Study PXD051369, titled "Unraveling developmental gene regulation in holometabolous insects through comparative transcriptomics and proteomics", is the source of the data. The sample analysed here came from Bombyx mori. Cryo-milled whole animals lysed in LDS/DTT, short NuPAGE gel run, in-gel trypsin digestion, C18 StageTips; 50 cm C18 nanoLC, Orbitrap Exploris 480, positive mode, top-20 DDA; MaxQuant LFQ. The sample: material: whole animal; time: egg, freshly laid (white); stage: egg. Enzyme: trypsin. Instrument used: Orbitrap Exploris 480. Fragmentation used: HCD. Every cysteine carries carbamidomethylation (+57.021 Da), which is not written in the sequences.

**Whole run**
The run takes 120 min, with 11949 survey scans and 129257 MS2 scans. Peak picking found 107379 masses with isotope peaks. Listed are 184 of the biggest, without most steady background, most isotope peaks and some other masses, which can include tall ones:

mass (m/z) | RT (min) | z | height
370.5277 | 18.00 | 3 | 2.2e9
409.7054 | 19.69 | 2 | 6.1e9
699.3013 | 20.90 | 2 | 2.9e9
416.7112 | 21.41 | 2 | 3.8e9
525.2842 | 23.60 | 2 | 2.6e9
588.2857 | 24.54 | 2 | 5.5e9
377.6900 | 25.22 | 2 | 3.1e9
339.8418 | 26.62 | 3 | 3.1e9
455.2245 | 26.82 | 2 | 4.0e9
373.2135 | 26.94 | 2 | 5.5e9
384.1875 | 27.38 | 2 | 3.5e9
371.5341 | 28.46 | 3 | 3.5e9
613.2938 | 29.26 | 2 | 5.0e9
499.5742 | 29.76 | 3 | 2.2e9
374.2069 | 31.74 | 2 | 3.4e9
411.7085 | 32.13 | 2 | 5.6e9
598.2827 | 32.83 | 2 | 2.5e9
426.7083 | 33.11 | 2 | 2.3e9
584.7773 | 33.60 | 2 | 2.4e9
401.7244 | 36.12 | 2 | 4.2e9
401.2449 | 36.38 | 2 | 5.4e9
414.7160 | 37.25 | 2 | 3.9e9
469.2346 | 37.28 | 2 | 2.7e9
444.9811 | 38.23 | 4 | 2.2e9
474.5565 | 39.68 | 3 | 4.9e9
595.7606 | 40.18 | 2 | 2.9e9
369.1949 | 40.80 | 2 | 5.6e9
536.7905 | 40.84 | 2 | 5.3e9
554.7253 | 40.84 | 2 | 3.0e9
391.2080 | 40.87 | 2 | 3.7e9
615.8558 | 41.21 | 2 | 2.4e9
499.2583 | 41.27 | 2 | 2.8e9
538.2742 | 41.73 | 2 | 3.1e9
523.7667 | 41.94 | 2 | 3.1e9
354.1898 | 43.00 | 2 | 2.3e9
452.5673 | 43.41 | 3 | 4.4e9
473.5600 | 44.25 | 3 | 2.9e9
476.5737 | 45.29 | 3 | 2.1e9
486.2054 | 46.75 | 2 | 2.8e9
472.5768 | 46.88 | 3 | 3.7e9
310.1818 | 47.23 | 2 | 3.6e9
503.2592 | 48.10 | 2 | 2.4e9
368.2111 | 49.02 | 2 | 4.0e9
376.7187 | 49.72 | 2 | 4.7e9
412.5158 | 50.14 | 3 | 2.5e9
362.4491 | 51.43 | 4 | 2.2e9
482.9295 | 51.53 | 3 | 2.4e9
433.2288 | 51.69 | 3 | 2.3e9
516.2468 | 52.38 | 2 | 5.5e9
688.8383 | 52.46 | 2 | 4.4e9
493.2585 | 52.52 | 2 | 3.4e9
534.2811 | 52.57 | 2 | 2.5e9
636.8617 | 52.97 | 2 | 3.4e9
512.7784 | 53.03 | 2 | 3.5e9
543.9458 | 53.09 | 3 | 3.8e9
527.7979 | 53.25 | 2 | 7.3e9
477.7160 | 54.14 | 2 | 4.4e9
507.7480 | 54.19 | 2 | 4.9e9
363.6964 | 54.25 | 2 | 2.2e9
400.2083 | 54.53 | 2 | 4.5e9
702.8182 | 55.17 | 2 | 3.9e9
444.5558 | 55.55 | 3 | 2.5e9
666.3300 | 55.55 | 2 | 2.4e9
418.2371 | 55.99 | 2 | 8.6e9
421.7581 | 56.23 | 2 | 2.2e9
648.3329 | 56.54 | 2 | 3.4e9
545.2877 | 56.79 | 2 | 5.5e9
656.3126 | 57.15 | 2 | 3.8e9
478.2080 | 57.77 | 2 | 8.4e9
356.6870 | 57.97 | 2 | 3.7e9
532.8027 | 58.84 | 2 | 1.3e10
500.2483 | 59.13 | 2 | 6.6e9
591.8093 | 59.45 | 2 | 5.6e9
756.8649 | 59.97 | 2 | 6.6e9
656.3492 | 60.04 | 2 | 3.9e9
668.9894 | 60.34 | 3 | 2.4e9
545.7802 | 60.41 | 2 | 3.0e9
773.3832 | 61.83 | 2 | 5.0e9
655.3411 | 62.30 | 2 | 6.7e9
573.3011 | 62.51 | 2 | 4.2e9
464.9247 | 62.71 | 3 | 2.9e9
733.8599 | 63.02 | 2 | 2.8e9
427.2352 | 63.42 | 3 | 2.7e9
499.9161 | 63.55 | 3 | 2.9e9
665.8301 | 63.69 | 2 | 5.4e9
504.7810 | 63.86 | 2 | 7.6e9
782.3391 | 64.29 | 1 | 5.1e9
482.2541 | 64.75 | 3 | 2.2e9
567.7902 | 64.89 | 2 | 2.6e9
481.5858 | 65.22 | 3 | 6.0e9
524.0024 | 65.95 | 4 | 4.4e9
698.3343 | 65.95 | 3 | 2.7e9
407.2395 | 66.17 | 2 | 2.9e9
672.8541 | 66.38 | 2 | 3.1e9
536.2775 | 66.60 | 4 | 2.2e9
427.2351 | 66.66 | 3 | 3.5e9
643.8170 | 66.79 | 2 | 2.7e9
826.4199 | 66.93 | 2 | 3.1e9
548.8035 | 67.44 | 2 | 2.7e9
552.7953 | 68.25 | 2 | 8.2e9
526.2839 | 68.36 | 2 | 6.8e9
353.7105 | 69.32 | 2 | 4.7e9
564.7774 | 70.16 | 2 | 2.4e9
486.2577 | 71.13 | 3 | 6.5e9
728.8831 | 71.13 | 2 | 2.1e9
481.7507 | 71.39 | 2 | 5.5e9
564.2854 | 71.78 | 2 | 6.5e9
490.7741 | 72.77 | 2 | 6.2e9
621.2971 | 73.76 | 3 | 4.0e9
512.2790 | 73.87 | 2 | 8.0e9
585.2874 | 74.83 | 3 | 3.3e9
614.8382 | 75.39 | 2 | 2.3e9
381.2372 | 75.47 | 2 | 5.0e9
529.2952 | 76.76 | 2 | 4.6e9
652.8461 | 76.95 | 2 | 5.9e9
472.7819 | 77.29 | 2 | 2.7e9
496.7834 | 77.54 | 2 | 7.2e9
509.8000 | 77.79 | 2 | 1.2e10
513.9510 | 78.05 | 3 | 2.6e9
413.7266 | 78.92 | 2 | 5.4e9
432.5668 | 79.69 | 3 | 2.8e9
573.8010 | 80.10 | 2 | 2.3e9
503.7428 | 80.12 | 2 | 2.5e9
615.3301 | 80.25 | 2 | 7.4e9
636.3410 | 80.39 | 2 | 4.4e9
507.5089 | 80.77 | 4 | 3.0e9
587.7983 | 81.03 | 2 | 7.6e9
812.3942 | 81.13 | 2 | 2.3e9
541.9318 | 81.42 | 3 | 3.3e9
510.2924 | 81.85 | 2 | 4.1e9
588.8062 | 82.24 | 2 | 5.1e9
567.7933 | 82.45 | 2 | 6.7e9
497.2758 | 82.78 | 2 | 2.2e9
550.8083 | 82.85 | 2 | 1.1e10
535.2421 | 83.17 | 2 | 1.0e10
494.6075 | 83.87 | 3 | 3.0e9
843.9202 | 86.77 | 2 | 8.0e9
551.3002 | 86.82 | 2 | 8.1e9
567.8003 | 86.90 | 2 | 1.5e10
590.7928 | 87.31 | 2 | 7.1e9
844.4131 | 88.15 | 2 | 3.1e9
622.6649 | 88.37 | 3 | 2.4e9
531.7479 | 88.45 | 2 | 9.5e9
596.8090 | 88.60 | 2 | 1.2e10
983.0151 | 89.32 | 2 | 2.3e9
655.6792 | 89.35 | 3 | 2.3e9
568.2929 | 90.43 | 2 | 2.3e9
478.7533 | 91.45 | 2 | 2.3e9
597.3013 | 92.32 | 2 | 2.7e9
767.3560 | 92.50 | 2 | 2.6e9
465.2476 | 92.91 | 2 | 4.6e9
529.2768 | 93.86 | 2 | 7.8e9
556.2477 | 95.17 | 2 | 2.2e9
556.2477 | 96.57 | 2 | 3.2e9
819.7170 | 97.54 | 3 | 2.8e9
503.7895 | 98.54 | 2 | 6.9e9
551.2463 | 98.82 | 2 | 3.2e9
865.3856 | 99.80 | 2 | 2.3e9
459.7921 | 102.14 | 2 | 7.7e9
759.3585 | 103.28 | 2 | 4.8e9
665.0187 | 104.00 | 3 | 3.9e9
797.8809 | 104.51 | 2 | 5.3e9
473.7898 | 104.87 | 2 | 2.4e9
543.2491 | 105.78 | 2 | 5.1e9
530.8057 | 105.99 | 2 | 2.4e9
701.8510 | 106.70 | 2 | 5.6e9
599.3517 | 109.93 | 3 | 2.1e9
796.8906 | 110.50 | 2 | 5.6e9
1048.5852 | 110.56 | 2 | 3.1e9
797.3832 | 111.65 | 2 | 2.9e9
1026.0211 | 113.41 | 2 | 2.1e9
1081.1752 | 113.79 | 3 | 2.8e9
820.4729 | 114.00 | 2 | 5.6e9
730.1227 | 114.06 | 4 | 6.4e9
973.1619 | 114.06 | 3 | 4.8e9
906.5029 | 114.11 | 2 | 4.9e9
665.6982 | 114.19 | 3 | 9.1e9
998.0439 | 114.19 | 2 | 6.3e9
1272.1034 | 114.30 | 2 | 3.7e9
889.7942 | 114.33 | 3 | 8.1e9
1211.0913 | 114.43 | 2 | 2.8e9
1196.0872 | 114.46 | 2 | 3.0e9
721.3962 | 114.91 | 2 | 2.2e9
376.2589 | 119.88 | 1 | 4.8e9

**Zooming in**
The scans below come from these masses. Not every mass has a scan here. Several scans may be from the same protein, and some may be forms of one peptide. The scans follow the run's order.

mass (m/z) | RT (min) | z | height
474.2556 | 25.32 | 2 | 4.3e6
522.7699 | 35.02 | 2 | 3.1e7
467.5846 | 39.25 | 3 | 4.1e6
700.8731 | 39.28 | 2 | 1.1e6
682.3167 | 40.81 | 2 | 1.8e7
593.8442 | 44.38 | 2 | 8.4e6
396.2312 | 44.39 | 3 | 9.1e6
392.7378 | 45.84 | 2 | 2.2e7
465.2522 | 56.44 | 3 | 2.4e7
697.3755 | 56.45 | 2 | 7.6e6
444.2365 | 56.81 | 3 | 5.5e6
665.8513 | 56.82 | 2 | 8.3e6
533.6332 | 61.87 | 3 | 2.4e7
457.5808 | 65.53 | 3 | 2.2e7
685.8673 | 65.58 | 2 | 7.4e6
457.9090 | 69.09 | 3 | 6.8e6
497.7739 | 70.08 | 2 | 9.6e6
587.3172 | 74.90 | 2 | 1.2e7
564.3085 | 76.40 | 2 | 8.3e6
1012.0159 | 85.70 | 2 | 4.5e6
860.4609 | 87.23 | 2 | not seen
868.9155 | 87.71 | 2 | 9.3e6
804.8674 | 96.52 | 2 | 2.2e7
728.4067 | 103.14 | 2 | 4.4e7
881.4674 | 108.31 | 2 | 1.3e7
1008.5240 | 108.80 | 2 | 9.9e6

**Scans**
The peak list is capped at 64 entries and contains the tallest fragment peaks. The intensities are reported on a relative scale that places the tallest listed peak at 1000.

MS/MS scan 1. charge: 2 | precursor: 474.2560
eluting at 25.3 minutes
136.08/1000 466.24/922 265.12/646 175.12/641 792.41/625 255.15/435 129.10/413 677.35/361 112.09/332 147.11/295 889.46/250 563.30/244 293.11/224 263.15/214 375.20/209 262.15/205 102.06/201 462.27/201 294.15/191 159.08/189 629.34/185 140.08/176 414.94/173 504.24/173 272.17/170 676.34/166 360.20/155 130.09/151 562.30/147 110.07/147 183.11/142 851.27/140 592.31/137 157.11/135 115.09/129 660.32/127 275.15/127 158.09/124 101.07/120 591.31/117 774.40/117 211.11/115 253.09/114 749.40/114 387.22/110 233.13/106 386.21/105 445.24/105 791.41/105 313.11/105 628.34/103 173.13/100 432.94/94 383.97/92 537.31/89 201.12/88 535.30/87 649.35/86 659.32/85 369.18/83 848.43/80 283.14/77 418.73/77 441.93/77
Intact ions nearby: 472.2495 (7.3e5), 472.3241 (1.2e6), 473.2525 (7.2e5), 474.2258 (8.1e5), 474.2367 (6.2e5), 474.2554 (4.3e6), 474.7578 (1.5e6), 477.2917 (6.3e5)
Peptide matches:
- RYIENPR (prob. 0.99)
Source protein: T-complex protein 1 subunit gamma (101744569, A0A8R1WM51)
Explained peaks: 102.06 -> E immonium, 112.09 -> R-NH3 immonium, 136.08 -> Y immonium, 157.11 -> y1-H2O+, 158.09 -> y1-NH3+, 175.12 -> y1+, 255.15 -> y2-NH3+, 272.17 -> y2+, 369.18 -> y3-NH3+, 386.21 -> y3+, 562.30 -> b4+, 628.34 -> y5+, 659.32 -> b5-NH3+, 676.34 -> b5+, 791.41 -> y6+

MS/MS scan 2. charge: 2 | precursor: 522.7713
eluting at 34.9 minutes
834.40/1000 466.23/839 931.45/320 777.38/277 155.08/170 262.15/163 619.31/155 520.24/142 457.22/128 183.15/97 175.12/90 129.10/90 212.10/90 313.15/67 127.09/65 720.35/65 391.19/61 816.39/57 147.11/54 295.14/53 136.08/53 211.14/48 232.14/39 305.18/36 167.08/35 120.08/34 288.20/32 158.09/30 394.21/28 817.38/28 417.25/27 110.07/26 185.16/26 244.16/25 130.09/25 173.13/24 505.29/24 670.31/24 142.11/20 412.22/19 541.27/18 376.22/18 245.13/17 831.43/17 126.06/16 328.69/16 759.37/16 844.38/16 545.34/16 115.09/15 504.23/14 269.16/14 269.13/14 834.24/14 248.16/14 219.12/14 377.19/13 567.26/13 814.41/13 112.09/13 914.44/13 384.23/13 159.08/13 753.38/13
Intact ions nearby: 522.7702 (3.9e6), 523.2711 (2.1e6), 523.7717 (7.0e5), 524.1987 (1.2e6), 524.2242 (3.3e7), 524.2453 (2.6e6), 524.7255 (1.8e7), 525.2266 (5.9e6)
Peptide matches:
- IPGGTVEESR (prob. 0.99)
Source protein: T-complex protein 1 subunit gamma (101744569, A0A8R1WM51)
Explained peaks: 112.09 -> R-NH3 immonium, 127.09 -> internal-PG-CO, 155.08 -> internal-PG, 158.09 -> y1-NH3+, 159.08 -> internal-GT, 175.12 -> y1+, 183.15 -> a2+, 211.14 -> b2+, 212.10 -> internal-PGG, 245.13 -> y2-NH3+, 262.15 -> y2+, 313.15 -> internal-PGGT, 391.19 -> y3+, 412.22 -> internal-PGGTV, 457.22 -> y9-H2O++, 466.23 -> y9++, 520.24 -> y4+, 541.27 -> internal-PGGTVE, 619.31 -> y5+, 720.35 -> y6+, 759.37 -> y7-H2O+, 777.38 -> y7+, 816.39 -> y8-H2O+, 817.38 -> y8-NH3+, 834.40 -> y8+, 931.45 -> y9+

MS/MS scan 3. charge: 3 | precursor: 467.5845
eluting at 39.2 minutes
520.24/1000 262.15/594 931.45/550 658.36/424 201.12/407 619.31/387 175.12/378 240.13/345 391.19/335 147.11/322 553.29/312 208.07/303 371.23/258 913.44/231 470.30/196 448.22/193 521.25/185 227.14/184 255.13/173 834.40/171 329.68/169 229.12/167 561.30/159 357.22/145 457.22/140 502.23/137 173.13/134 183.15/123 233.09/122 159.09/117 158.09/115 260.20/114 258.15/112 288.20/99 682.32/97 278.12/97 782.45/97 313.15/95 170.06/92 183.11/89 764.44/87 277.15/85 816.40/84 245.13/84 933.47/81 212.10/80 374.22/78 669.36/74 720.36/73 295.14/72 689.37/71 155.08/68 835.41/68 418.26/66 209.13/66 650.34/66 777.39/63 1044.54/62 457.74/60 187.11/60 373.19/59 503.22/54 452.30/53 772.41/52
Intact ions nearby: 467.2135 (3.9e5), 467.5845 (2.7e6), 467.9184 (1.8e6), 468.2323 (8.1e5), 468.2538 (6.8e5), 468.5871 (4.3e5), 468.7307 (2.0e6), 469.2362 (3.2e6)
Relative to scan 2, the neutral mass is about 356.20 Da heavier. Recurring here: scan 2's y2+, y3+, y4+, y5+, y6+, y7+, y8+ and y9+.
Peptide matches:
- VEKIPGGTVEESR (prob. 0.99)
Source protein: T-complex protein 1 subunit gamma (101744569, A0A8R1WM51)
Explained peaks: 155.08 -> internal-PG, 158.09 -> y1-NH3+, 175.12 -> y1+, 201.12 -> a2+, 212.10 -> internal-PGG, 227.14 -> b4-NH3++, 229.12 -> b2+, 240.13 -> internal-EK-H2O, 245.13 -> y2-NH3+, 258.15 -> internal-EK, 262.15 -> y2+, 313.15 -> internal-PGGT, 357.22 -> b3+, 371.23 -> internal-EKI, 373.19 -> y3-H2O+, 391.19 -> y3+, 452.30 -> b4-H2O+, 457.22 -> y9-H2O++, 470.30 -> b4+, 502.23 -> y4-H2O+, 520.24 -> y4+, 561.30 -> b11-H2O++, 619.31 -> y5+, 720.36 -> y6+, 764.44 -> b8-H2O+, 777.39 -> y7+, 782.45 -> b8+, 834.40 -> y8+, 913.44 -> y9-H2O+, 931.45 -> y9+, 1044.54 -> y10+

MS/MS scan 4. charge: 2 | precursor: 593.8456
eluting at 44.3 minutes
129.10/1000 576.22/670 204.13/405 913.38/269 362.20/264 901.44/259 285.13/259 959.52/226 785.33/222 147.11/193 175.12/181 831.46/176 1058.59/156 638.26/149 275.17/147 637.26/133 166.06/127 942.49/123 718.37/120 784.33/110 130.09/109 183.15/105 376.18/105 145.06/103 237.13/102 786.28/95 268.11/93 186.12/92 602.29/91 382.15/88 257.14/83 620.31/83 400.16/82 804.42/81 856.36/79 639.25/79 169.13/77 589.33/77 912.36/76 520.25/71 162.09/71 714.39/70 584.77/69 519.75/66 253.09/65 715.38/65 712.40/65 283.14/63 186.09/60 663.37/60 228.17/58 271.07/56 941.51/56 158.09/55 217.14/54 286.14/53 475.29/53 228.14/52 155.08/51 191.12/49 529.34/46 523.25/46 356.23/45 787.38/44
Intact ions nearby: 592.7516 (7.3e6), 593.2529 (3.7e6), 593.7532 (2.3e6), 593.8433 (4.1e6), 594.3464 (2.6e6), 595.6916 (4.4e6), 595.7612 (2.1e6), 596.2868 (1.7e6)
Peptide matches:
- KVQLENISAGK (prob. 0.99)
Source protein: T-complex protein 1 subunit gamma (101744569, A0A8R1WM51)
Explained peaks: 129.10 -> y1-H2O+, 130.09 -> y1-NH3+, 147.11 -> y1+, 186.12 -> y2-H2O+, 204.13 -> y2+, 228.17 -> b2+, 275.17 -> y3+, 356.23 -> b3+, 362.20 -> y4+, 475.29 -> y5+, 589.33 -> y6+, 712.40 -> b6+, 718.37 -> y7+, 831.46 -> y8+, 941.51 -> y9-H2O+, 942.49 -> y9-NH3+, 959.52 -> y9+, 1058.59 -> y10+

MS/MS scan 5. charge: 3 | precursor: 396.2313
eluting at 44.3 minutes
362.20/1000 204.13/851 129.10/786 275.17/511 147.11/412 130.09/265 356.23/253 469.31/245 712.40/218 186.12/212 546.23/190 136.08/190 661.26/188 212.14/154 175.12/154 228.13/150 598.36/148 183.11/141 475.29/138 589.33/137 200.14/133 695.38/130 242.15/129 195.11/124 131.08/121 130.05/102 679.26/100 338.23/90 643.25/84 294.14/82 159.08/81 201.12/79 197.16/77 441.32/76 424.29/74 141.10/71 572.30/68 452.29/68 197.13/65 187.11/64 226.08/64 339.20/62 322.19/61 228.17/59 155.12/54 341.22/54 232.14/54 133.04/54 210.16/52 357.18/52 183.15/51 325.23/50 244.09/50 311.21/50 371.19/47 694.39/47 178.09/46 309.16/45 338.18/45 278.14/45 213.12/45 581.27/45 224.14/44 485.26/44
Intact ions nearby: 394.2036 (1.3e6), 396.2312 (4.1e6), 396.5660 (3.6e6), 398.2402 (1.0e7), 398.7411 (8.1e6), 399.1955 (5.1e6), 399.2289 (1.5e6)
Same neutral mass as scan 4, at another charge and at about the same time. Recurring here: scan 4's b3+, b6+, y1+, y2+, y3+, y4+, y5+ and y6+.
Peptide matches:
- KVQLENISAGK (prob. 0.99)
Source protein: T-complex protein 1 subunit gamma (101744569, A0A8R1WM51)
Explained peaks: 129.10 -> y1-H2O+, 130.09 -> y1-NH3+, 131.08 -> internal-SA-CO, 147.11 -> y1+, 159.08 -> internal-SA, 183.11 -> internal-IS-H2O, 186.12 -> y2-H2O+, 187.11 -> y2-NH3+, 200.14 -> internal-VQ-CO, 201.12 -> internal-IS, 204.13 -> y2+, 210.16 -> b2-H2O+, 226.08 -> internal-EN-H2O, 228.13 -> internal-VQ, 228.17 -> b2+, 242.15 -> internal-QL, 244.09 -> internal-EN, 275.17 -> y3+, 339.20 -> b3-NH3+, 341.22 -> internal-VQL, 356.23 -> b3+, 357.18 -> internal-LEN, 362.20 -> y4+, 371.19 -> internal-QLE, 441.32 -> a4+, 452.29 -> b4-NH3+, 469.31 -> b4+, 475.29 -> y5+, 572.30 -> y6-NH3+, 589.33 -> y6+, 598.36 -> b5+, 694.39 -> b6-H2O+, 695.38 -> b6-NH3+, 712.40 -> b6+

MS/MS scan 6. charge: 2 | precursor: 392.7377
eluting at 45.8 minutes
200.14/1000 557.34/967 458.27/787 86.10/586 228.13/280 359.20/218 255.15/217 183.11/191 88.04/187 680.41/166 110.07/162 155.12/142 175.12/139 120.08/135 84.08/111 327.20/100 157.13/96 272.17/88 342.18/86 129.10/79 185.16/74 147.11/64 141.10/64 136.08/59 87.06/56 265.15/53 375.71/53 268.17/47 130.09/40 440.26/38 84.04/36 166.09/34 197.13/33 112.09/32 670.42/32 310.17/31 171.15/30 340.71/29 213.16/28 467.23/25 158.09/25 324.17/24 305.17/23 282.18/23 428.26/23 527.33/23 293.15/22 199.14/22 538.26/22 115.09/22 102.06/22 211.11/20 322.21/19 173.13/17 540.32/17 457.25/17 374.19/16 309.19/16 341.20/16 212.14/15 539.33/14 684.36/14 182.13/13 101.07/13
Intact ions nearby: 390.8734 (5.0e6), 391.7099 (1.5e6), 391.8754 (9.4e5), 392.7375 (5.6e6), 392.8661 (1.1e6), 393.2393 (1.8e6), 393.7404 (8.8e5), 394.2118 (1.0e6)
Peptide matches:
- NLVVSPR (prob. 0.99)
Source protein: T-complex protein 1 subunit gamma (101744569, A0A8R1WM51)
Explained peaks: 86.10 -> L/I immonium, 87.06 -> a1+, 112.09 -> R-NH3 immonium, 158.09 -> y1-NH3+, 171.15 -> internal-VV-CO, 175.12 -> y1+, 185.16 -> internal-LV-CO, 199.14 -> internal-VV, 200.14 -> a2+, 211.11 -> b2-NH3+, 213.16 -> internal-LV, 228.13 -> b2+, 255.15 -> y2-NH3+, 272.17 -> y2+, 309.19 -> b3-H2O+, 310.17 -> b3-NH3+, 327.20 -> b3+, 342.18 -> y3-NH3+, 359.20 -> y3+, 440.26 -> y4-H2O+, 458.27 -> y4+, 539.33 -> y5-H2O+, 540.32 -> y5-NH3+, 557.34 -> y5+, 670.42 -> y6+

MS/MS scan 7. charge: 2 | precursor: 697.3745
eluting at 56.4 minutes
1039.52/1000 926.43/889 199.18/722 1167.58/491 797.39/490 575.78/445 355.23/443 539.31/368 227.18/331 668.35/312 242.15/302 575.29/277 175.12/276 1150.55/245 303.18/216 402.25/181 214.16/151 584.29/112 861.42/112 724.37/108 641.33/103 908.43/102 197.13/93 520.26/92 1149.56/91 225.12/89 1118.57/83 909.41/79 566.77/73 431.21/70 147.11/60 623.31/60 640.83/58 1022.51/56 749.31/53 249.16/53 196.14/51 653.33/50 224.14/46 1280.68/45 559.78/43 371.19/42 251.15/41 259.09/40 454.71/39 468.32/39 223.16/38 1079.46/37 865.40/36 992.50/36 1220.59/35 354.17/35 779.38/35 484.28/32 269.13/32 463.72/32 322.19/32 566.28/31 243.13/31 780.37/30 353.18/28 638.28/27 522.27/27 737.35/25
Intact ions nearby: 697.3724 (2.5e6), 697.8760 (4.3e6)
Peptide matches:
- LLQLEEEHVQR (prob. 0.99)
Source protein: T-complex protein 1 subunit gamma (101744569, A0A8R1WM51)
Explained peaks: 175.12 -> y1+, 199.18 -> a2+, 214.16 -> internal-LQ-CO, 225.12 -> internal-LE-H2O, 227.18 -> b2+, 242.15 -> internal-LQ, 243.13 -> internal-LE, 259.09 -> internal-EE, 303.18 -> y2+, 353.18 -> internal-QLE-H2O, 355.23 -> b3+, 371.19 -> internal-QLE, 402.25 -> y3+, 454.71 -> y7-H2O++, 463.72 -> y7++, 468.32 -> b4+, 484.28 -> internal-LQLE, 520.26 -> y8++, 522.27 -> y4-NH3+, 539.31 -> y4+, 575.29 -> y9-H2O++, 575.78 -> y9-NH3++, 584.29 -> y9++, 640.83 -> y10++, 668.35 -> y5+, 779.38 -> y6-H2O+, 780.37 -> y6-NH3+, 797.39 -> y6+, 908.43 -> y7-H2O+, 909.41 -> y7-NH3+, 926.43 -> y7+, 992.50 -> b8+, 1039.52 -> y8+, 1149.56 -> y9-H2O+, 1150.55 -> y9-NH3+, 1167.58 -> y9+

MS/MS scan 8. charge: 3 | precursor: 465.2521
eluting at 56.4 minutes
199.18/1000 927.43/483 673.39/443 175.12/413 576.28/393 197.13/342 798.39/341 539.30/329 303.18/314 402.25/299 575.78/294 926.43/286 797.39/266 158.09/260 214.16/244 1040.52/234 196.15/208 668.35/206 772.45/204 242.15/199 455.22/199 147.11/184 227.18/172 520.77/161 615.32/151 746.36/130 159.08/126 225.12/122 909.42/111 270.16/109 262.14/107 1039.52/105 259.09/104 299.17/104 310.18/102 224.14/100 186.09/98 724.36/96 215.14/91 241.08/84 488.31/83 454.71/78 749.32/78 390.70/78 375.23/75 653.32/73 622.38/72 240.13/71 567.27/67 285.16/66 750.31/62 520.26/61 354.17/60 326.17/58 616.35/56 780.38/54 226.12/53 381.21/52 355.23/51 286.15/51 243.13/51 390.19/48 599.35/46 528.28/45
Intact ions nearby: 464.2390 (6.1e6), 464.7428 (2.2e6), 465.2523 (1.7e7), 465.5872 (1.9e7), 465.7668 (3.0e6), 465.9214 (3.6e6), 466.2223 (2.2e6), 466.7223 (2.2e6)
Same neutral mass as scan 7, at another charge and at about the same time. Shared peaks include that scan's y2+, y3+, y4+, y5+, y6+, y7+, y8+ and y8++.
Peptide matches:
- LLQLEEEHVQR (prob. 0.99)
Source protein: T-complex protein 1 subunit gamma (101744569, A0A8R1WM51)
Explained peaks: 158.09 -> y1-NH3+, 175.12 -> y1+, 199.18 -> a2+, 214.16 -> internal-LQ-CO, 227.18 -> b2+, 241.08 -> internal-EE-H2O, 242.15 -> internal-LQ, 259.09 -> internal-EE, 270.16 -> y4++, 286.15 -> y2-NH3+, 303.18 -> y2+, 355.23 -> b3+, 390.19 -> y6-H2O++, 402.25 -> y3+, 454.71 -> y7-H2O++, 520.26 -> y8++, 539.30 -> y4+, 575.78 -> y9-NH3++, 576.28 -> y9-NH3++ M+1, 668.35 -> y5+, 780.38 -> y6-NH3+, 797.39 -> y6+, 909.42 -> y7-NH3+, 926.43 -> y7+, 1039.52 -> y8+

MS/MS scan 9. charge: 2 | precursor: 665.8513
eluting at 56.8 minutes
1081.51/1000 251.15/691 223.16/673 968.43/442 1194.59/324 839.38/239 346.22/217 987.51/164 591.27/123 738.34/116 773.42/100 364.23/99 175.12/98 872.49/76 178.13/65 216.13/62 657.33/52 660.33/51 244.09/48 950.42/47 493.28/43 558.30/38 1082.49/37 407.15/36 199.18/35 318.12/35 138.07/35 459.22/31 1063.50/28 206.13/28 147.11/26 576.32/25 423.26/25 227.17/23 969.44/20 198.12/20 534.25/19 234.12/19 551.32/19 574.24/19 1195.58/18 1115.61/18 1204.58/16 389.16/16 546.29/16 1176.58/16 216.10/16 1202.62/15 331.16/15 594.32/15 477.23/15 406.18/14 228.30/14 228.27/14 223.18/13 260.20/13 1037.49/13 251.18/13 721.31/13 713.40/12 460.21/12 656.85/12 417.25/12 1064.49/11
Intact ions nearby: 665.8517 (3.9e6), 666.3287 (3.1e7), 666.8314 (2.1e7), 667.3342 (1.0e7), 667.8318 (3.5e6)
Peptide matches:
- GASKDVLNEIER (prob. 0.90)
Source protein: T-complex protein 1 subunit gamma (101744569, A0A8R1WM51)
Explained peaks: 175.12 -> y1+, 216.10 -> b3+, 417.25 -> y3+, 459.22 -> b5+, 546.29 -> y4+, 558.30 -> y9++, 656.85 -> p-H2O++, 660.33 -> y5+, 773.42 -> y6+, 872.49 -> y7+, 987.51 -> y8+, 1115.61 -> y9+
Probably co-isolated: HLIETFGGAACR [z=2] - 251.15 -> b2+, 364.23 -> b3+, 493.28 -> b4+, 534.25 -> y5+, 591.27 -> y6+, 738.34 -> y7+, 839.38 -> y8+, 968.43 -> y9+, 1081.51 -> y10+, 1194.59 -> y11+

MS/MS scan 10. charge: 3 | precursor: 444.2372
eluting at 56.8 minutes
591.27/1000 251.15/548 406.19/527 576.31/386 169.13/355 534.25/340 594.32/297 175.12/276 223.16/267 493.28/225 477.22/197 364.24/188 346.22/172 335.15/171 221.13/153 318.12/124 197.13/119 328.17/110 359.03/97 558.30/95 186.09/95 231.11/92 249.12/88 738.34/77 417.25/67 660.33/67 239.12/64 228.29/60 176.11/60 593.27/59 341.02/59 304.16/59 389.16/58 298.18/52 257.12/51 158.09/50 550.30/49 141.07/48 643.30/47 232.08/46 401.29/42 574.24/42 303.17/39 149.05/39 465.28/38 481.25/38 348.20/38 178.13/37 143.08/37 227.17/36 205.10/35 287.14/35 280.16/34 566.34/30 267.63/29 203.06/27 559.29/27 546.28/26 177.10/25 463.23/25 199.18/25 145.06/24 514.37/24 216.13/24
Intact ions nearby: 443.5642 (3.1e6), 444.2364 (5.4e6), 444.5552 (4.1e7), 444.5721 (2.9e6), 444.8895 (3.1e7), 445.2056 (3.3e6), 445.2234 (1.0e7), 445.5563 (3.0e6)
The same neutral mass as scan 9, in a different charge state and at about the same time. Shared peaks include scan 9's y1+, y3+, y4+ and y5+.
Peptide matches:
- GASKDVLNEIER (prob. 0.90)
Source protein: T-complex protein 1 subunit gamma (101744569, A0A8R1WM51)
Explained peaks: 158.09 -> y1-NH3+, 175.12 -> y1+, 287.14 -> y2-NH3+, 304.16 -> y2+, 417.25 -> y3+, 546.28 -> y4+, 558.30 -> b6+, 643.30 -> y5-NH3+, 660.33 -> y5+
Probably co-isolated: HLIETFGGAACR [z=3] - 251.15 -> b2+, 335.15 -> y2+, 364.24 -> b3+, 406.19 -> y3+, 477.22 -> y4+, 493.28 -> b4+, 534.25 -> y5+, 591.27 -> y6+, 594.32 -> b5+, 738.34 -> y7+

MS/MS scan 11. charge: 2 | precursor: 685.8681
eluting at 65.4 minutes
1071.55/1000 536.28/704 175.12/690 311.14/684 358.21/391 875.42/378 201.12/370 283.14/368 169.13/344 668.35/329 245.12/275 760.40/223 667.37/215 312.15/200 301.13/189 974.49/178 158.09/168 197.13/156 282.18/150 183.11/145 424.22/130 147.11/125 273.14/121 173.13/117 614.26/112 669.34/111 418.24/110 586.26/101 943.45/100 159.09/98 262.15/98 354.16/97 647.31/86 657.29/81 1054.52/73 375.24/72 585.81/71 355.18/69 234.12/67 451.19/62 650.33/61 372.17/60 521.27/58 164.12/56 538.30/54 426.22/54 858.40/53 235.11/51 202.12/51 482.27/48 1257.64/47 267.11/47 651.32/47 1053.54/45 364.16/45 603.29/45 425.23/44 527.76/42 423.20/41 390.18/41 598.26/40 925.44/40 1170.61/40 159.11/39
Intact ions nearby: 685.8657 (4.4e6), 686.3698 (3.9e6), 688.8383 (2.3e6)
Peptide matches:
- ISVPVDLNDRDK (prob. 0.99)
Source protein: T-complex protein 1 subunit gamma (101744569, A0A8R1WM51)
Explained peaks: 147.11 -> y1+, 173.13 -> a2+, 183.11 -> b2-H2O+, 201.12 -> b2+, 282.18 -> b3-H2O+, 418.24 -> y3+, 527.76 -> y9-NH3++, 536.28 -> y9++, 585.81 -> y10++, 647.31 -> y5+, 760.40 -> y6+, 858.40 -> y7-NH3+, 875.42 -> y7+, 974.49 -> y8+, 1053.54 -> y9-H2O+, 1054.52 -> y9-NH3+, 1071.55 -> y9+, 1170.61 -> y10+, 1257.64 -> y11+

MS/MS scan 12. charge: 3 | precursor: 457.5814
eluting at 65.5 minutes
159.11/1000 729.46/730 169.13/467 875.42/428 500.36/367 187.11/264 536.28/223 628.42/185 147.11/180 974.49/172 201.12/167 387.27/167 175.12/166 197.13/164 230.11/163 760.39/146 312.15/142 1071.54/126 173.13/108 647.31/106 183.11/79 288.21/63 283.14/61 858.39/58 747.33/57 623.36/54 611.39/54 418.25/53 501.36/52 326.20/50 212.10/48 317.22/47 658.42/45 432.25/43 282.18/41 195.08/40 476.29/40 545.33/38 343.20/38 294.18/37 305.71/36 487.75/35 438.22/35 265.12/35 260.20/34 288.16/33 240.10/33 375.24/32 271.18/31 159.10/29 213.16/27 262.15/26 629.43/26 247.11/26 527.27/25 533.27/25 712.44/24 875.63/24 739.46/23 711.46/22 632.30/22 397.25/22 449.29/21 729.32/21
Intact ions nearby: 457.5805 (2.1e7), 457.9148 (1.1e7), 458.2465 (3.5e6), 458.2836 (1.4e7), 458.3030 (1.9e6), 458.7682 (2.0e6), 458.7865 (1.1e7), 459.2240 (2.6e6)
The same neutral mass as scan 11, in a different charge state and at about the same time. The peaks in common include scan 11's y1+, y3+, y5+, y6+, y7+, y8+, y9+ and y9++.
Peptide matches:
- ISVPVDLNDRDK (prob. 0.99)
Source protein: T-complex protein 1 subunit gamma (101744569, A0A8R1WM51)
Explained peaks: 147.11 -> y1+, 173.13 -> a2+, 183.11 -> b2-H2O+, 201.12 -> b2+, 282.18 -> b3-H2O+, 312.15 -> internal-PVD, 397.25 -> b4+, 418.25 -> y3+, 438.22 -> y7++, 487.75 -> y8++, 527.27 -> y9-H2O++, 533.27 -> y4+, 536.28 -> y9++, 647.31 -> y5+, 760.39 -> y6+, 858.39 -> y7-NH3+, 875.42 -> y7+, 974.49 -> y8+, 1071.54 -> y9+
Probably co-isolated: SVTQIVLR [z=2] - 175.12 -> y1+, 187.11 -> b2+, 288.16 -> b3+, 288.21 -> y2+, 387.27 -> y3+, 500.36 -> y4+, 628.42 -> y5+, 729.46 -> y6+

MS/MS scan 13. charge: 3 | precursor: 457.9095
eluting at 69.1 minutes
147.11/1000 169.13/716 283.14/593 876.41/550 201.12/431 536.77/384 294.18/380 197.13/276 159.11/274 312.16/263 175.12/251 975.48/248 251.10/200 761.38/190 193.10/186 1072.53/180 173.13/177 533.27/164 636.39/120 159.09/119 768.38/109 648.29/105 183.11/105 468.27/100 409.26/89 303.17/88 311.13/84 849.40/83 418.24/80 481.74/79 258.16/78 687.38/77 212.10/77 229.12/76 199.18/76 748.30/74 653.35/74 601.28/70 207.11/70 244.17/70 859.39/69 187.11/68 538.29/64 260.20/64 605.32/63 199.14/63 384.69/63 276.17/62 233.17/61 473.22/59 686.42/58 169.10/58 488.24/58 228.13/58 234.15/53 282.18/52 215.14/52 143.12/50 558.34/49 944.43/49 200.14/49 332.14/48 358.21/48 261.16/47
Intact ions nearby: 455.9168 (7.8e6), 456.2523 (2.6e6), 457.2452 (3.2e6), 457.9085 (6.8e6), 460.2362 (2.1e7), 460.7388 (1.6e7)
Compared with scan 12, this peptide measures about 0.98 Da heavier. The peaks in common include scan 12's b2+, y1+, y3+ and y4+. Shifted by that mass, divided by the ion's charge: scan 12's y5+ to 648.29, y6+ to 761.38, y7+ to 876.41, y8+ to 975.48, y8++ to 488.24.
Peptide matches:
- ISVPVDLN(deam)DRDK (prob. 0.99)
Source protein: T-complex protein 1 subunit gamma (101744569, A0A8R1WM51)
Explained peaks: 147.11 -> y1+, 173.13 -> a2+, 183.11 -> b2-H2O+, 201.12 -> b2+, 282.18 -> b3-H2O+, 312.16 -> internal-PVD, 418.24 -> y3+, 488.24 -> y8++, 533.27 -> y4+, 536.77 -> y9++, 648.29 -> y5+, 761.38 -> y6+, 876.41 -> y7+, 975.48 -> y8+, 1072.53 -> y9+

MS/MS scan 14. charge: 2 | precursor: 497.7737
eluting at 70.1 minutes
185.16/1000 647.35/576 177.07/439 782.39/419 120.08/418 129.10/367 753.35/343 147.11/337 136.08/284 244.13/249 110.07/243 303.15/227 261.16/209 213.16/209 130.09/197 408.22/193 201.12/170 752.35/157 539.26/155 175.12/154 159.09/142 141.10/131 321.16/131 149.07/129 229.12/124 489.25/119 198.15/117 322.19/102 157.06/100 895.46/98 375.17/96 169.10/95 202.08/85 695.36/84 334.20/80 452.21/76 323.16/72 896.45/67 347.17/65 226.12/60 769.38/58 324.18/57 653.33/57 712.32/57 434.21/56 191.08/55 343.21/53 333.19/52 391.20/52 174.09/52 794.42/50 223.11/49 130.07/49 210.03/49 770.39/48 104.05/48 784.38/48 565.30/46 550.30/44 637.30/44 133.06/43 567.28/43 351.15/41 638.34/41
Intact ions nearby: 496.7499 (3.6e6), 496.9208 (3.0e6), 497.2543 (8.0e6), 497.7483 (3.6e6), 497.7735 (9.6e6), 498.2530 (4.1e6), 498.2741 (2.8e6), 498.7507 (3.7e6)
Peptide matches:
- VLSGVMFNK (prob. 0.99)
Source protein: T-complex protein 1 subunit gamma (101744569, A0A8R1WM51)
Explained peaks: 104.05 -> M immonium, 120.08 -> F immonium, 129.10 -> y1-H2O+, 130.09 -> y1-NH3+, 147.11 -> y1+, 185.16 -> a2+, 213.16 -> b2+, 244.13 -> y2-NH3+, 261.16 -> y2+, 375.17 -> internal-SGVM, 391.20 -> y3-NH3+, 408.22 -> y3+, 539.26 -> y4+, 638.34 -> y5+, 695.36 -> y6+, 782.39 -> y7+

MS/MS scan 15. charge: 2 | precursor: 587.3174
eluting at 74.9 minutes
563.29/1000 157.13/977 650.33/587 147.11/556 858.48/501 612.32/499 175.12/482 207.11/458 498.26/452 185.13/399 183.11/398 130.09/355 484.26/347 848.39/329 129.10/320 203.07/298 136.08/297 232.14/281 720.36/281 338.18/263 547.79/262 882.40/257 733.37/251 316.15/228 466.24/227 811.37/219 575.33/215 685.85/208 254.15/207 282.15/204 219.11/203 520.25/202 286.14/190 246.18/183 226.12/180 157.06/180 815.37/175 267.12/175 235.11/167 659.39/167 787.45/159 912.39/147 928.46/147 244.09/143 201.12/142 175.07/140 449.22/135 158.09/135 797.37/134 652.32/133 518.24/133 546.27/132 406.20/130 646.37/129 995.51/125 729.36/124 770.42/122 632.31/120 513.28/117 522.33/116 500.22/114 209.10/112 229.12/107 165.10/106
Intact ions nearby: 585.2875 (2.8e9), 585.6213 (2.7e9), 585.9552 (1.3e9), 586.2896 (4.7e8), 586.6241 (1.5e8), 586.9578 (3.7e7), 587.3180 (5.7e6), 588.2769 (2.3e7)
Peptide matches:
- SDLAQHYLVK (prob. 0.99)
Source protein: T-complex protein 1 subunit gamma (101744569, A0A8R1WM51)
Explained peaks: 129.10 -> y1-H2O+, 130.09 -> y1-NH3+, 136.08 -> Y immonium, 147.11 -> y1+, 175.07 -> a2+, 203.07 -> b2+, 246.18 -> y2+, 316.15 -> b3+, 500.22 -> internal-AQHY, 513.28 -> internal-HYLV, 522.33 -> y4+, 659.39 -> y5+, 770.42 -> y6-NH3+, 787.45 -> y6+, 797.37 -> b7-H2O+, 815.37 -> b7+, 928.46 -> b8+

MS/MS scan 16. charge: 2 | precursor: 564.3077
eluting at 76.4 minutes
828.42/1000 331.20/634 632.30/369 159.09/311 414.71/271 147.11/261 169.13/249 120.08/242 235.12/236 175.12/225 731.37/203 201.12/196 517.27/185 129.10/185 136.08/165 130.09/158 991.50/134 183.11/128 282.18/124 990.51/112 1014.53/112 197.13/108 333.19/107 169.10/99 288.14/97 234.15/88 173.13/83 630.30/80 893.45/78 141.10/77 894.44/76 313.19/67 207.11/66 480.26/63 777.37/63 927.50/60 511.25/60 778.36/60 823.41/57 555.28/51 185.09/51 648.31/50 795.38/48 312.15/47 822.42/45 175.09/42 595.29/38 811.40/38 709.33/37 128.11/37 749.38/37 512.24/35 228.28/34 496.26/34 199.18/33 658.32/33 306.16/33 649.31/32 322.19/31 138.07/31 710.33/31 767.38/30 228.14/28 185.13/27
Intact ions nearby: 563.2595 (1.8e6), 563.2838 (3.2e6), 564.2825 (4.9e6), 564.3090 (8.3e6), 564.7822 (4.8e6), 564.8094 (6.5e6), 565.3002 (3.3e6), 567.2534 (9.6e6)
Against scan 11, this peptide measures about 243.12 Da lighter. Recurring here: scan 11's b2+. Moved by the same mass: scan 11's y3+ to 175.12 (y1+ here), y6+ to 517.27 (y4+ here), y7+ to 632.30 (y5+ here), y8+ to 731.37 (y6+ here), y9+ to 828.42 (y7+ here).
Peptide matches:
- ISVPVDLNDR (prob. 0.99)
Source protein: T-complex protein 1 subunit gamma (101744569, A0A8R1WM51)
Explained peaks: 173.13 -> a2+, 175.12 -> y1+, 183.11 -> b2-H2O+, 201.12 -> b2+, 282.18 -> b3-H2O+, 312.15 -> internal-PVD, 414.71 -> y7++, 517.27 -> y4+, 632.30 -> y5+, 731.37 -> y6+, 811.40 -> y7-NH3+, 828.42 -> y7+, 927.50 -> y8+, 1014.53 -> y9+
Probably co-isolated: HPALNDFWK [z=2] - 147.11 -> y1+, 235.12 -> b2+, 306.16 -> b3+, 333.19 -> y2+, 595.29 -> y4+, 648.31 -> b6+, 709.33 -> y5+, 795.38 -> b7+, 822.42 -> y6+, 893.45 -> y7+, 990.51 -> y8+

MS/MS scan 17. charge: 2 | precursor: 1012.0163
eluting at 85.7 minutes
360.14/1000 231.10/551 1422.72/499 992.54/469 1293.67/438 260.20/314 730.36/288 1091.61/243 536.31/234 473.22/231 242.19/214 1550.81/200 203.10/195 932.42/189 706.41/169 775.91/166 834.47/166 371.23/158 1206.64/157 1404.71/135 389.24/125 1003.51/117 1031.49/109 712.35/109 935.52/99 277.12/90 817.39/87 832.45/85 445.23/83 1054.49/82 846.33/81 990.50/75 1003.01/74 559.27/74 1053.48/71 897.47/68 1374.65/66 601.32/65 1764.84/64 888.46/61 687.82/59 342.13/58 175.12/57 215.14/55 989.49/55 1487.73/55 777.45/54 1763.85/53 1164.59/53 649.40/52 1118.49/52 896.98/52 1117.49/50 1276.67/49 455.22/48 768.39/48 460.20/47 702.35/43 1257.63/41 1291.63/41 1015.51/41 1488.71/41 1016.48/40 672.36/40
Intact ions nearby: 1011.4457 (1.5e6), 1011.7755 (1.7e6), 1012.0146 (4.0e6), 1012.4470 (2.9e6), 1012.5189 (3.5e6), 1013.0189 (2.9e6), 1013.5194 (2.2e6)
Peptide matches:
- TEELKESDVGTGAGLFEIK (prob. 0.99)
Source protein: T-complex protein 1 subunit gamma (101744569, A0A8R1WM51)
Explained peaks: 203.10 -> a2+, 231.10 -> b2+, 242.19 -> y2-H2O+, 260.20 -> y2+, 277.12 -> internal-FE, 342.13 -> b3-H2O+, 360.14 -> b3+, 371.23 -> y3-H2O+, 389.24 -> y3+, 445.23 -> a4+, 455.22 -> b4-H2O+, 460.20 -> internal-KESD, 473.22 -> b4+, 536.31 -> y4+, 601.32 -> b5+, 649.40 -> y5+, 687.82 -> b14++, 706.41 -> y6+, 712.35 -> b6-H2O+, 730.36 -> b6+, 775.91 -> y15++, 777.45 -> y7+, 817.39 -> b7+, 832.45 -> y16++, 834.47 -> y8+, 888.46 -> y17-NH3++, 896.98 -> y17++, 897.47 -> y17++ M+1, 932.42 -> b8+, 935.52 -> y9+, 992.54 -> y10+, 1003.01 -> p-H2O++, 1003.51 -> p-NH3++, 1031.49 -> b9+, 1091.61 -> y11+, 1206.64 -> y12+, 1293.67 -> y13+, 1374.65 -> b14+, 1404.71 -> y14-H2O+, 1422.72 -> y14+, 1487.73 -> b15+, 1550.81 -> y15+, 1763.85 -> b17+, 1764.84 -> b17+ M+1

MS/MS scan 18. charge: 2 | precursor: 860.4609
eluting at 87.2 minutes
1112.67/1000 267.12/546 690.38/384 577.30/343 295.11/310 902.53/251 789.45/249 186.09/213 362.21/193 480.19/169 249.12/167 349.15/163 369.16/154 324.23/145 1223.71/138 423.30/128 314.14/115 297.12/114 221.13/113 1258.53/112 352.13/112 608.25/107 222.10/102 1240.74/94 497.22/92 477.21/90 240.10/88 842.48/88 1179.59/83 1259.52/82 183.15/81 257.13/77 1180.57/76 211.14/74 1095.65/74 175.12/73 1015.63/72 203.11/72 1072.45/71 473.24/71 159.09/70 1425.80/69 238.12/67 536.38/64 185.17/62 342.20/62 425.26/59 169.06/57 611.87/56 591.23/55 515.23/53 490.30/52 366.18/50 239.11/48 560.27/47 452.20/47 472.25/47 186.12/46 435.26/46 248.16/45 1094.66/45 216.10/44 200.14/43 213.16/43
Peptide matches:
- MYGQQPILVLSQNTK (prob. 0.99)
Source protein: T-complex protein 1 subunit gamma (101744569, A0A8R1WM51)
Explained peaks: 183.15 -> internal-PI-CO, 185.17 -> internal-LV-CO, 186.09 -> internal-GQ, 211.14 -> internal-PI, 213.16 -> internal-LV, 216.10 -> internal-SQ, 248.16 -> y2+, 257.13 -> internal-QQ, 267.12 -> a2+, 295.11 -> b2+, 314.14 -> internal-GQQ, 324.23 -> internal-PIL, 349.15 -> internal-YGQ, 352.13 -> b3+, 362.21 -> y3+, 423.30 -> internal-PILV, 452.20 -> a4+, 472.25 -> y4-H2O+, 473.24 -> y4-NH3+, 477.21 -> internal-YGQQ, 480.19 -> b4+, 536.38 -> internal-PILVL, 560.27 -> y5-NH3+, 577.30 -> y5+, 591.23 -> b5-NH3+, 608.25 -> b5+, 611.87 -> y11-H2O++, 690.38 -> y6+, 789.45 -> y7+, 902.53 -> y8+, 1015.63 -> y9+, 1094.66 -> y10-H2O+, 1095.65 -> y10-NH3+, 1112.67 -> y10+, 1223.71 -> y11-NH3+, 1240.74 -> y11+, 1425.80 -> y13+

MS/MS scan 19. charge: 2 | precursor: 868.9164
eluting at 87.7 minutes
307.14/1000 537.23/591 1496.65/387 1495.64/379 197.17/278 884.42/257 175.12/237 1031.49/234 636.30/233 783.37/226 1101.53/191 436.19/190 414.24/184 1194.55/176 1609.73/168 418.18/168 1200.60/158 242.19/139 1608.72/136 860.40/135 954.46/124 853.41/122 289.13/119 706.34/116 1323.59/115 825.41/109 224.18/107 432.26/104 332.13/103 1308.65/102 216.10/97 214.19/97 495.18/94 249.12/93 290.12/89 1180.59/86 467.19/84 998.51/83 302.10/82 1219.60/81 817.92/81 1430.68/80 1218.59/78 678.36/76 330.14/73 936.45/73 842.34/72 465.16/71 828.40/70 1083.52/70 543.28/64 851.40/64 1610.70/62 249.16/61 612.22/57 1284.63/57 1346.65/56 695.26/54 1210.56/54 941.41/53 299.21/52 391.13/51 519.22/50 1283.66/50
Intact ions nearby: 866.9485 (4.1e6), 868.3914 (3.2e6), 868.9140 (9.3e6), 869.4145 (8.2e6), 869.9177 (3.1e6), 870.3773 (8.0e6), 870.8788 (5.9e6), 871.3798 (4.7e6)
Peptide matches:
- KIGDEYFTFVTECK (prob. 0.99)
Source protein: T-complex protein 1 subunit gamma (101744569, A0A8R1WM51)
Explained peaks: 214.19 -> a2+, 224.18 -> b2-H2O+, 242.19 -> b2+, 249.12 -> internal-FT, 289.13 -> y2-H2O+, 290.12 -> y2-NH3+, 299.21 -> b3+, 302.10 -> internal-GDE, 307.14 -> y2+, 391.13 -> internal-TEC, 414.24 -> b4+, 418.18 -> y3-H2O+, 436.19 -> y3+, 519.22 -> y4-H2O+, 537.23 -> y4+, 543.28 -> b5+, 636.30 -> y5+, 706.34 -> b6+, 783.37 -> y6+, 825.41 -> a7+, 853.41 -> b7+, 860.40 -> p-NH3++, 884.42 -> y7+, 936.45 -> b8-H2O+, 954.46 -> b8+, 1031.49 -> y8+, 1083.52 -> b9-H2O+, 1101.53 -> b9+, 1194.55 -> y9+, 1200.60 -> b10+, 1323.59 -> y10+, 1430.68 -> b12+, 1495.64 -> y12+, 1496.65 -> y12+ M+1, 1608.72 -> y13+, 1609.73 -> y13+ M+1

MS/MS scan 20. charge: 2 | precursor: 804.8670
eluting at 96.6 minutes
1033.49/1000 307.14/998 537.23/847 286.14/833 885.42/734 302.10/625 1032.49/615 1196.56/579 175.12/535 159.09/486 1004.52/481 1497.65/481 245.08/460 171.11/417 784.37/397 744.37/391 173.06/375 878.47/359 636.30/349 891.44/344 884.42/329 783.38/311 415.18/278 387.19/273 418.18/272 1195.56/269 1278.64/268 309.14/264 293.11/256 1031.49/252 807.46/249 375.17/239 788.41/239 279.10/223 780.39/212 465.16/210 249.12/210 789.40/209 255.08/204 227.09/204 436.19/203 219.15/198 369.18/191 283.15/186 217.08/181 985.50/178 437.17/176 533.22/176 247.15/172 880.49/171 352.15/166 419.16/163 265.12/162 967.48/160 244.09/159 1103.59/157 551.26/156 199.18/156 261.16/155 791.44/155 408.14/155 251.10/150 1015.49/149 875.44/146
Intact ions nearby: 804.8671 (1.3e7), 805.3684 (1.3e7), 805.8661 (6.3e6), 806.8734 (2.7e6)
Against scan 19, this peptide measures about 128.10 Da lighter. Shared peaks include scan 19's y2+, y3+, y4+, y5+, y6+, y7+ and y8+. Shifted by that mass: that scan's b3+ to 171.11 (b2+ here), b4+ to 286.14 (b3+ here), b5+ to 415.18 (b4+ here).
Peptide matches:
- IGDEYFTFVTECK (prob. 0.99)
Source protein: T-complex protein 1 subunit gamma (101744569, A0A8R1WM51)
Explained peaks: 171.11 -> b2+, 286.14 -> b3+, 302.10 -> internal-GDE, 307.14 -> y2+, 387.19 -> a4+, 408.14 -> internal-DEY, 415.18 -> b4+, 418.18 -> y3-H2O+, 419.16 -> y3-NH3+, 436.19 -> y3+, 465.16 -> internal-GDEY, 537.23 -> y4+, 636.30 -> y5+, 783.38 -> y6+, 884.42 -> y7+, 1031.49 -> y8+

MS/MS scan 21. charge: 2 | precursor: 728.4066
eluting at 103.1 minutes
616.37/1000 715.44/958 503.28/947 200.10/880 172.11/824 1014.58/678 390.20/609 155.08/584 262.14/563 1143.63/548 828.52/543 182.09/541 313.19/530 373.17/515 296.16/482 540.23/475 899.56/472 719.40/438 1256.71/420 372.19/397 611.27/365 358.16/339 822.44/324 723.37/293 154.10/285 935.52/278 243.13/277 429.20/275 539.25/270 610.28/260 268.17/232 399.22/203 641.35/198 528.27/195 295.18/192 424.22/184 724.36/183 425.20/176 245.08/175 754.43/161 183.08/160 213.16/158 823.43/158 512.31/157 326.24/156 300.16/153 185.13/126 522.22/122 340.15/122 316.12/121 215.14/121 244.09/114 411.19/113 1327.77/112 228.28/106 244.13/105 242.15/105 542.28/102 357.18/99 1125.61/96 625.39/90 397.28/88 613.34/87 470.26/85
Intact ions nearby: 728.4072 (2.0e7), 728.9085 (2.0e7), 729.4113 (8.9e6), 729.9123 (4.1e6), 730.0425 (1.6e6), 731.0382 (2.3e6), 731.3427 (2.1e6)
Peptide matches:
- QALEDAIVLLQDK (prob. 0.99)
Source protein: T-complex protein 1 subunit gamma (101744569, A0A8R1WM51)
Explained peaks: 172.11 -> a2+, 182.09 -> b2-H2O+, 183.08 -> b2-NH3+, 185.13 -> internal-AL, 200.10 -> b2+, 213.16 -> internal-IV, 215.14 -> internal-LE-CO, 242.15 -> internal-LQ, 243.13 -> internal-LE, 244.09 -> internal-QD, 244.13 -> y2-H2O+, 245.08 -> internal-ED, 262.14 -> y2+, 295.18 -> b3-H2O+, 296.16 -> b3-NH3+, 300.16 -> internal-DAI, 313.19 -> b3+, 316.12 -> internal-EDA, 326.24 -> internal-IVL, 340.15 -> internal-LED-H2O, 357.18 -> internal-LQD, 358.16 -> internal-LED, 372.19 -> y3-H2O+, 373.17 -> y3-NH3+, 390.20 -> y3+, 397.28 -> internal-AIVL, 399.22 -> internal-DAIV, 424.22 -> b4-H2O+, 425.20 -> b4-NH3+, 429.20 -> internal-ALED, 470.26 -> internal-LLQD, 503.28 -> y4+, 539.25 -> b5-H2O+, 540.23 -> b5-NH3+, 610.28 -> b6-H2O+, 611.27 -> b6-NH3+, 616.37 -> y5+, 715.44 -> y6+, 719.40 -> p-H2O++, 723.37 -> b7-H2O+, 822.44 -> b8-H2O+, 823.43 -> b8-NH3+, 828.52 -> y7+, 899.56 -> y8+, 935.52 -> b9-H2O+, 1014.58 -> y9+, 1143.63 -> y10+, 1256.71 -> y11+

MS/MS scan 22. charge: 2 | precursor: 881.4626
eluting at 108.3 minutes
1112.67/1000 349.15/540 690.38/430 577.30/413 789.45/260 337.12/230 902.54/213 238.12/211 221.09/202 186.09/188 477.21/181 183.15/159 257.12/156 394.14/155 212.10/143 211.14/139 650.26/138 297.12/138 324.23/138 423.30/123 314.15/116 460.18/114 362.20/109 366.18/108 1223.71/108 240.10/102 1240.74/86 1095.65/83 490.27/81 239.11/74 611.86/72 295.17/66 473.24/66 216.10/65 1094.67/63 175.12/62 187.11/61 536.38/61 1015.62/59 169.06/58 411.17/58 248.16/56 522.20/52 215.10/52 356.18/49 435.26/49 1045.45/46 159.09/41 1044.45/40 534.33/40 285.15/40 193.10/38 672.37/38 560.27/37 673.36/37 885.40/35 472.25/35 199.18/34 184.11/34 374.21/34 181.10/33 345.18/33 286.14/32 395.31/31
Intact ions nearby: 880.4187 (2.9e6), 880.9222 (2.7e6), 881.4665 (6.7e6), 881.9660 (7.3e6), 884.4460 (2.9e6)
Compared with scan 18, this peptide measures about 42.00 Da heavier. The peaks in common include scan 18's y3+, y5+, y6+, y7+, y8+, y9+, y10+ and y11+. Shifted by that mass: scan 18's b2+ to 337.12, b3+ to 394.14, b4+ to 522.20, b5+ to 650.26.
Peptide matches:
- (ac)-MYGQQPILVLSQNTK (prob. 0.99)
Source protein: T-complex protein 1 subunit gamma (101744569, A0A8R1WM51)
Explained peaks: 183.15 -> internal-PI-CO, 186.09 -> internal-GQ, 193.10 -> internal-YG-CO, 211.14 -> internal-PI, 216.10 -> internal-SQ, 221.09 -> internal-YG, 248.16 -> y2+, 257.12 -> internal-QQ, 314.15 -> internal-GQQ, 324.23 -> internal-PIL, 337.12 -> b2+, 345.18 -> y3-NH3+, 349.15 -> internal-YGQ, 362.20 -> y3+, 394.14 -> b3+, 423.30 -> internal-PILV, 472.25 -> y4-H2O+, 473.24 -> y4-NH3+, 477.21 -> internal-YGQQ, 490.27 -> y4+, 522.20 -> b4+, 536.38 -> internal-PILVL, 560.27 -> y5-NH3+, 577.30 -> y5+, 611.86 -> y11-H2O++, 650.26 -> b5+, 672.37 -> y6-H2O+, 673.36 -> y6-NH3+, 690.38 -> y6+, 789.45 -> y7+, 902.54 -> y8+, 1015.62 -> y9+, 1094.67 -> y10-H2O+, 1095.65 -> y10-NH3+, 1112.67 -> y10+, 1223.71 -> y11-NH3+, 1240.74 -> y11+

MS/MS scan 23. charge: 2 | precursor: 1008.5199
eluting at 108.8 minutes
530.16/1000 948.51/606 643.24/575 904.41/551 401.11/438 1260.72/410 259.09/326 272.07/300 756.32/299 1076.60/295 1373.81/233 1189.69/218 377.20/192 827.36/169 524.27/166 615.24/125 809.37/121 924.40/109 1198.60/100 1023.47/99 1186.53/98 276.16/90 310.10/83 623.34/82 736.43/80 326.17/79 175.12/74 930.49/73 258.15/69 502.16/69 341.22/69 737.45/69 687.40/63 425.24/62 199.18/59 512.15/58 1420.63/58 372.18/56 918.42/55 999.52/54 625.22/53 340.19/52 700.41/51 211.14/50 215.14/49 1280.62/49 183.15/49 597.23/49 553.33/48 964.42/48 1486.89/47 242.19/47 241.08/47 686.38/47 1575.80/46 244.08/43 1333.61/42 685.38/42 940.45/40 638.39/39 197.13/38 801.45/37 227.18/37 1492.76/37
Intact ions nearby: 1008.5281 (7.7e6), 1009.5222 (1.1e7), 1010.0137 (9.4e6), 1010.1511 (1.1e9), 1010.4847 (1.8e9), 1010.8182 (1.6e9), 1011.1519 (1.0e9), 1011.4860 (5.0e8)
Peptide matches:
- (pyro)-QCEEIIALKPDIVFTEK (prob. 0.99)
Source protein: T-complex protein 1 subunit gamma (101744569, A0A8R1WM51)
Explained peaks: 199.18 -> internal-II-CO, 227.18 -> internal-II, 241.08 -> internal-EE-H2O, 242.19 -> internal-LK, 244.08 -> a2+, 258.15 -> y2-H2O+, 259.09 -> internal-EE, 272.07 -> b2+, 276.16 -> y2+, 326.17 -> internal-PDI, 372.18 -> internal-EEI, 377.20 -> y3+, 401.11 -> b3+, 425.24 -> internal-PDIV, 512.15 -> b4-H2O+, 524.27 -> y4+, 530.16 -> b4+, 615.24 -> a5+, 623.34 -> y5+, 643.24 -> b5+, 687.40 -> y12++, 736.43 -> y6+, 756.32 -> b6+, 827.36 -> b7+, 930.49 -> y8-H2O+, 940.45 -> b8+, 948.51 -> y8+, 999.52 -> p-H2O++, 1076.60 -> y9+, 1189.69 -> y10+, 1260.72 -> y11+, 1280.62 -> b11+, 1373.81 -> y12+, 1486.89 -> y13+

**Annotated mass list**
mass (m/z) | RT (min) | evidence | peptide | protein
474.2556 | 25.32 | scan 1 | RYIENPR | T-complex protein 1 subunit gamma (A0A8R1WM51)
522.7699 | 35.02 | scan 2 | IPGGTVEESR | T-complex protein 1 subunit gamma (A0A8R1WM51)
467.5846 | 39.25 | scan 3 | VEKIPGGTVEESR | T-complex protein 1 subunit gamma (A0A8R1WM51)
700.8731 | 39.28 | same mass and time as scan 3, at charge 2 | VEKIPGGTVEESR | T-complex protein 1 subunit gamma (A0A8R1WM51)
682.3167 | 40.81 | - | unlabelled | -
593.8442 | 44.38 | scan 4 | KVQLENISAGK | T-complex protein 1 subunit gamma (A0A8R1WM51)
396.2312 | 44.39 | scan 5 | KVQLENISAGK | T-complex protein 1 subunit gamma (A0A8R1WM51)
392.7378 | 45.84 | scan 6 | NLVVSPR | T-complex protein 1 subunit gamma (A0A8R1WM51)
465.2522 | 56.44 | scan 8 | LLQLEEEHVQR | T-complex protein 1 subunit gamma (A0A8R1WM51)
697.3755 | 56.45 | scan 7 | LLQLEEEHVQR | T-complex protein 1 subunit gamma (A0A8R1WM51)
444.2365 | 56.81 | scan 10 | GASKDVLNEIER | T-complex protein 1 subunit gamma (A0A8R1WM51)
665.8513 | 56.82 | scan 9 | GASKDVLNEIER | T-complex protein 1 subunit gamma (A0A8R1WM51)
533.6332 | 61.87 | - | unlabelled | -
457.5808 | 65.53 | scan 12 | ISVPVDLNDRDK | T-complex protein 1 subunit gamma (A0A8R1WM51)
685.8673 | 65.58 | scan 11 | ISVPVDLNDRDK | T-complex protein 1 subunit gamma (A0A8R1WM51)
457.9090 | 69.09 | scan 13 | ISVPVDLN(deam)DRDK | T-complex protein 1 subunit gamma (A0A8R1WM51)
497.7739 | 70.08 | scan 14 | VLSGVMFNK | T-complex protein 1 subunit gamma (A0A8R1WM51)
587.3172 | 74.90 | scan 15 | SDLAQHYLVK | T-complex protein 1 subunit gamma (A0A8R1WM51)
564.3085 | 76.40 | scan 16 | ISVPVDLNDR | T-complex protein 1 subunit gamma (A0A8R1WM51)
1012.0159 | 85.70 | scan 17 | TEELKESDVGTGAGLFEIK | T-complex protein 1 subunit gamma (A0A8R1WM51)
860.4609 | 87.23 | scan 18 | MYGQQPILVLSQNTK | T-complex protein 1 subunit gamma (A0A8R1WM51)
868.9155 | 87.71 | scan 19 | KIGDEYFTFVTECK | T-complex protein 1 subunit gamma (A0A8R1WM51)
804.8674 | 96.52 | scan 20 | IGDEYFTFVTECK | T-complex protein 1 subunit gamma (A0A8R1WM51)
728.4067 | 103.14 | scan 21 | QALEDAIVLLQDK | T-complex protein 1 subunit gamma (A0A8R1WM51)
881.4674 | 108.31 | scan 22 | (ac)-MYGQQPILVLSQNTK | T-complex protein 1 subunit gamma (A0A8R1WM51)
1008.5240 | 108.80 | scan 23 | (pyro)-QCEEIIALKPDIVFTEK | T-complex protein 1 subunit gamma (A0A8R1WM51)

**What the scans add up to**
- Scans 1, 2, 3, 4, 5, 6, 7, 8, 9, 10, 11, 12, 13, 14, 15, 16, 17, 18, 19, 20, 21, 22 and 23: 17 peptides of T-complex protein 1 subunit gamma (101744569, A0A8R1WM51). These scans cover residues 1-15, 21-31, 128-152, 202-223, 232-238, 268-295, 298-307, 336-368, 379-390 and 401-407 of its 540 residues.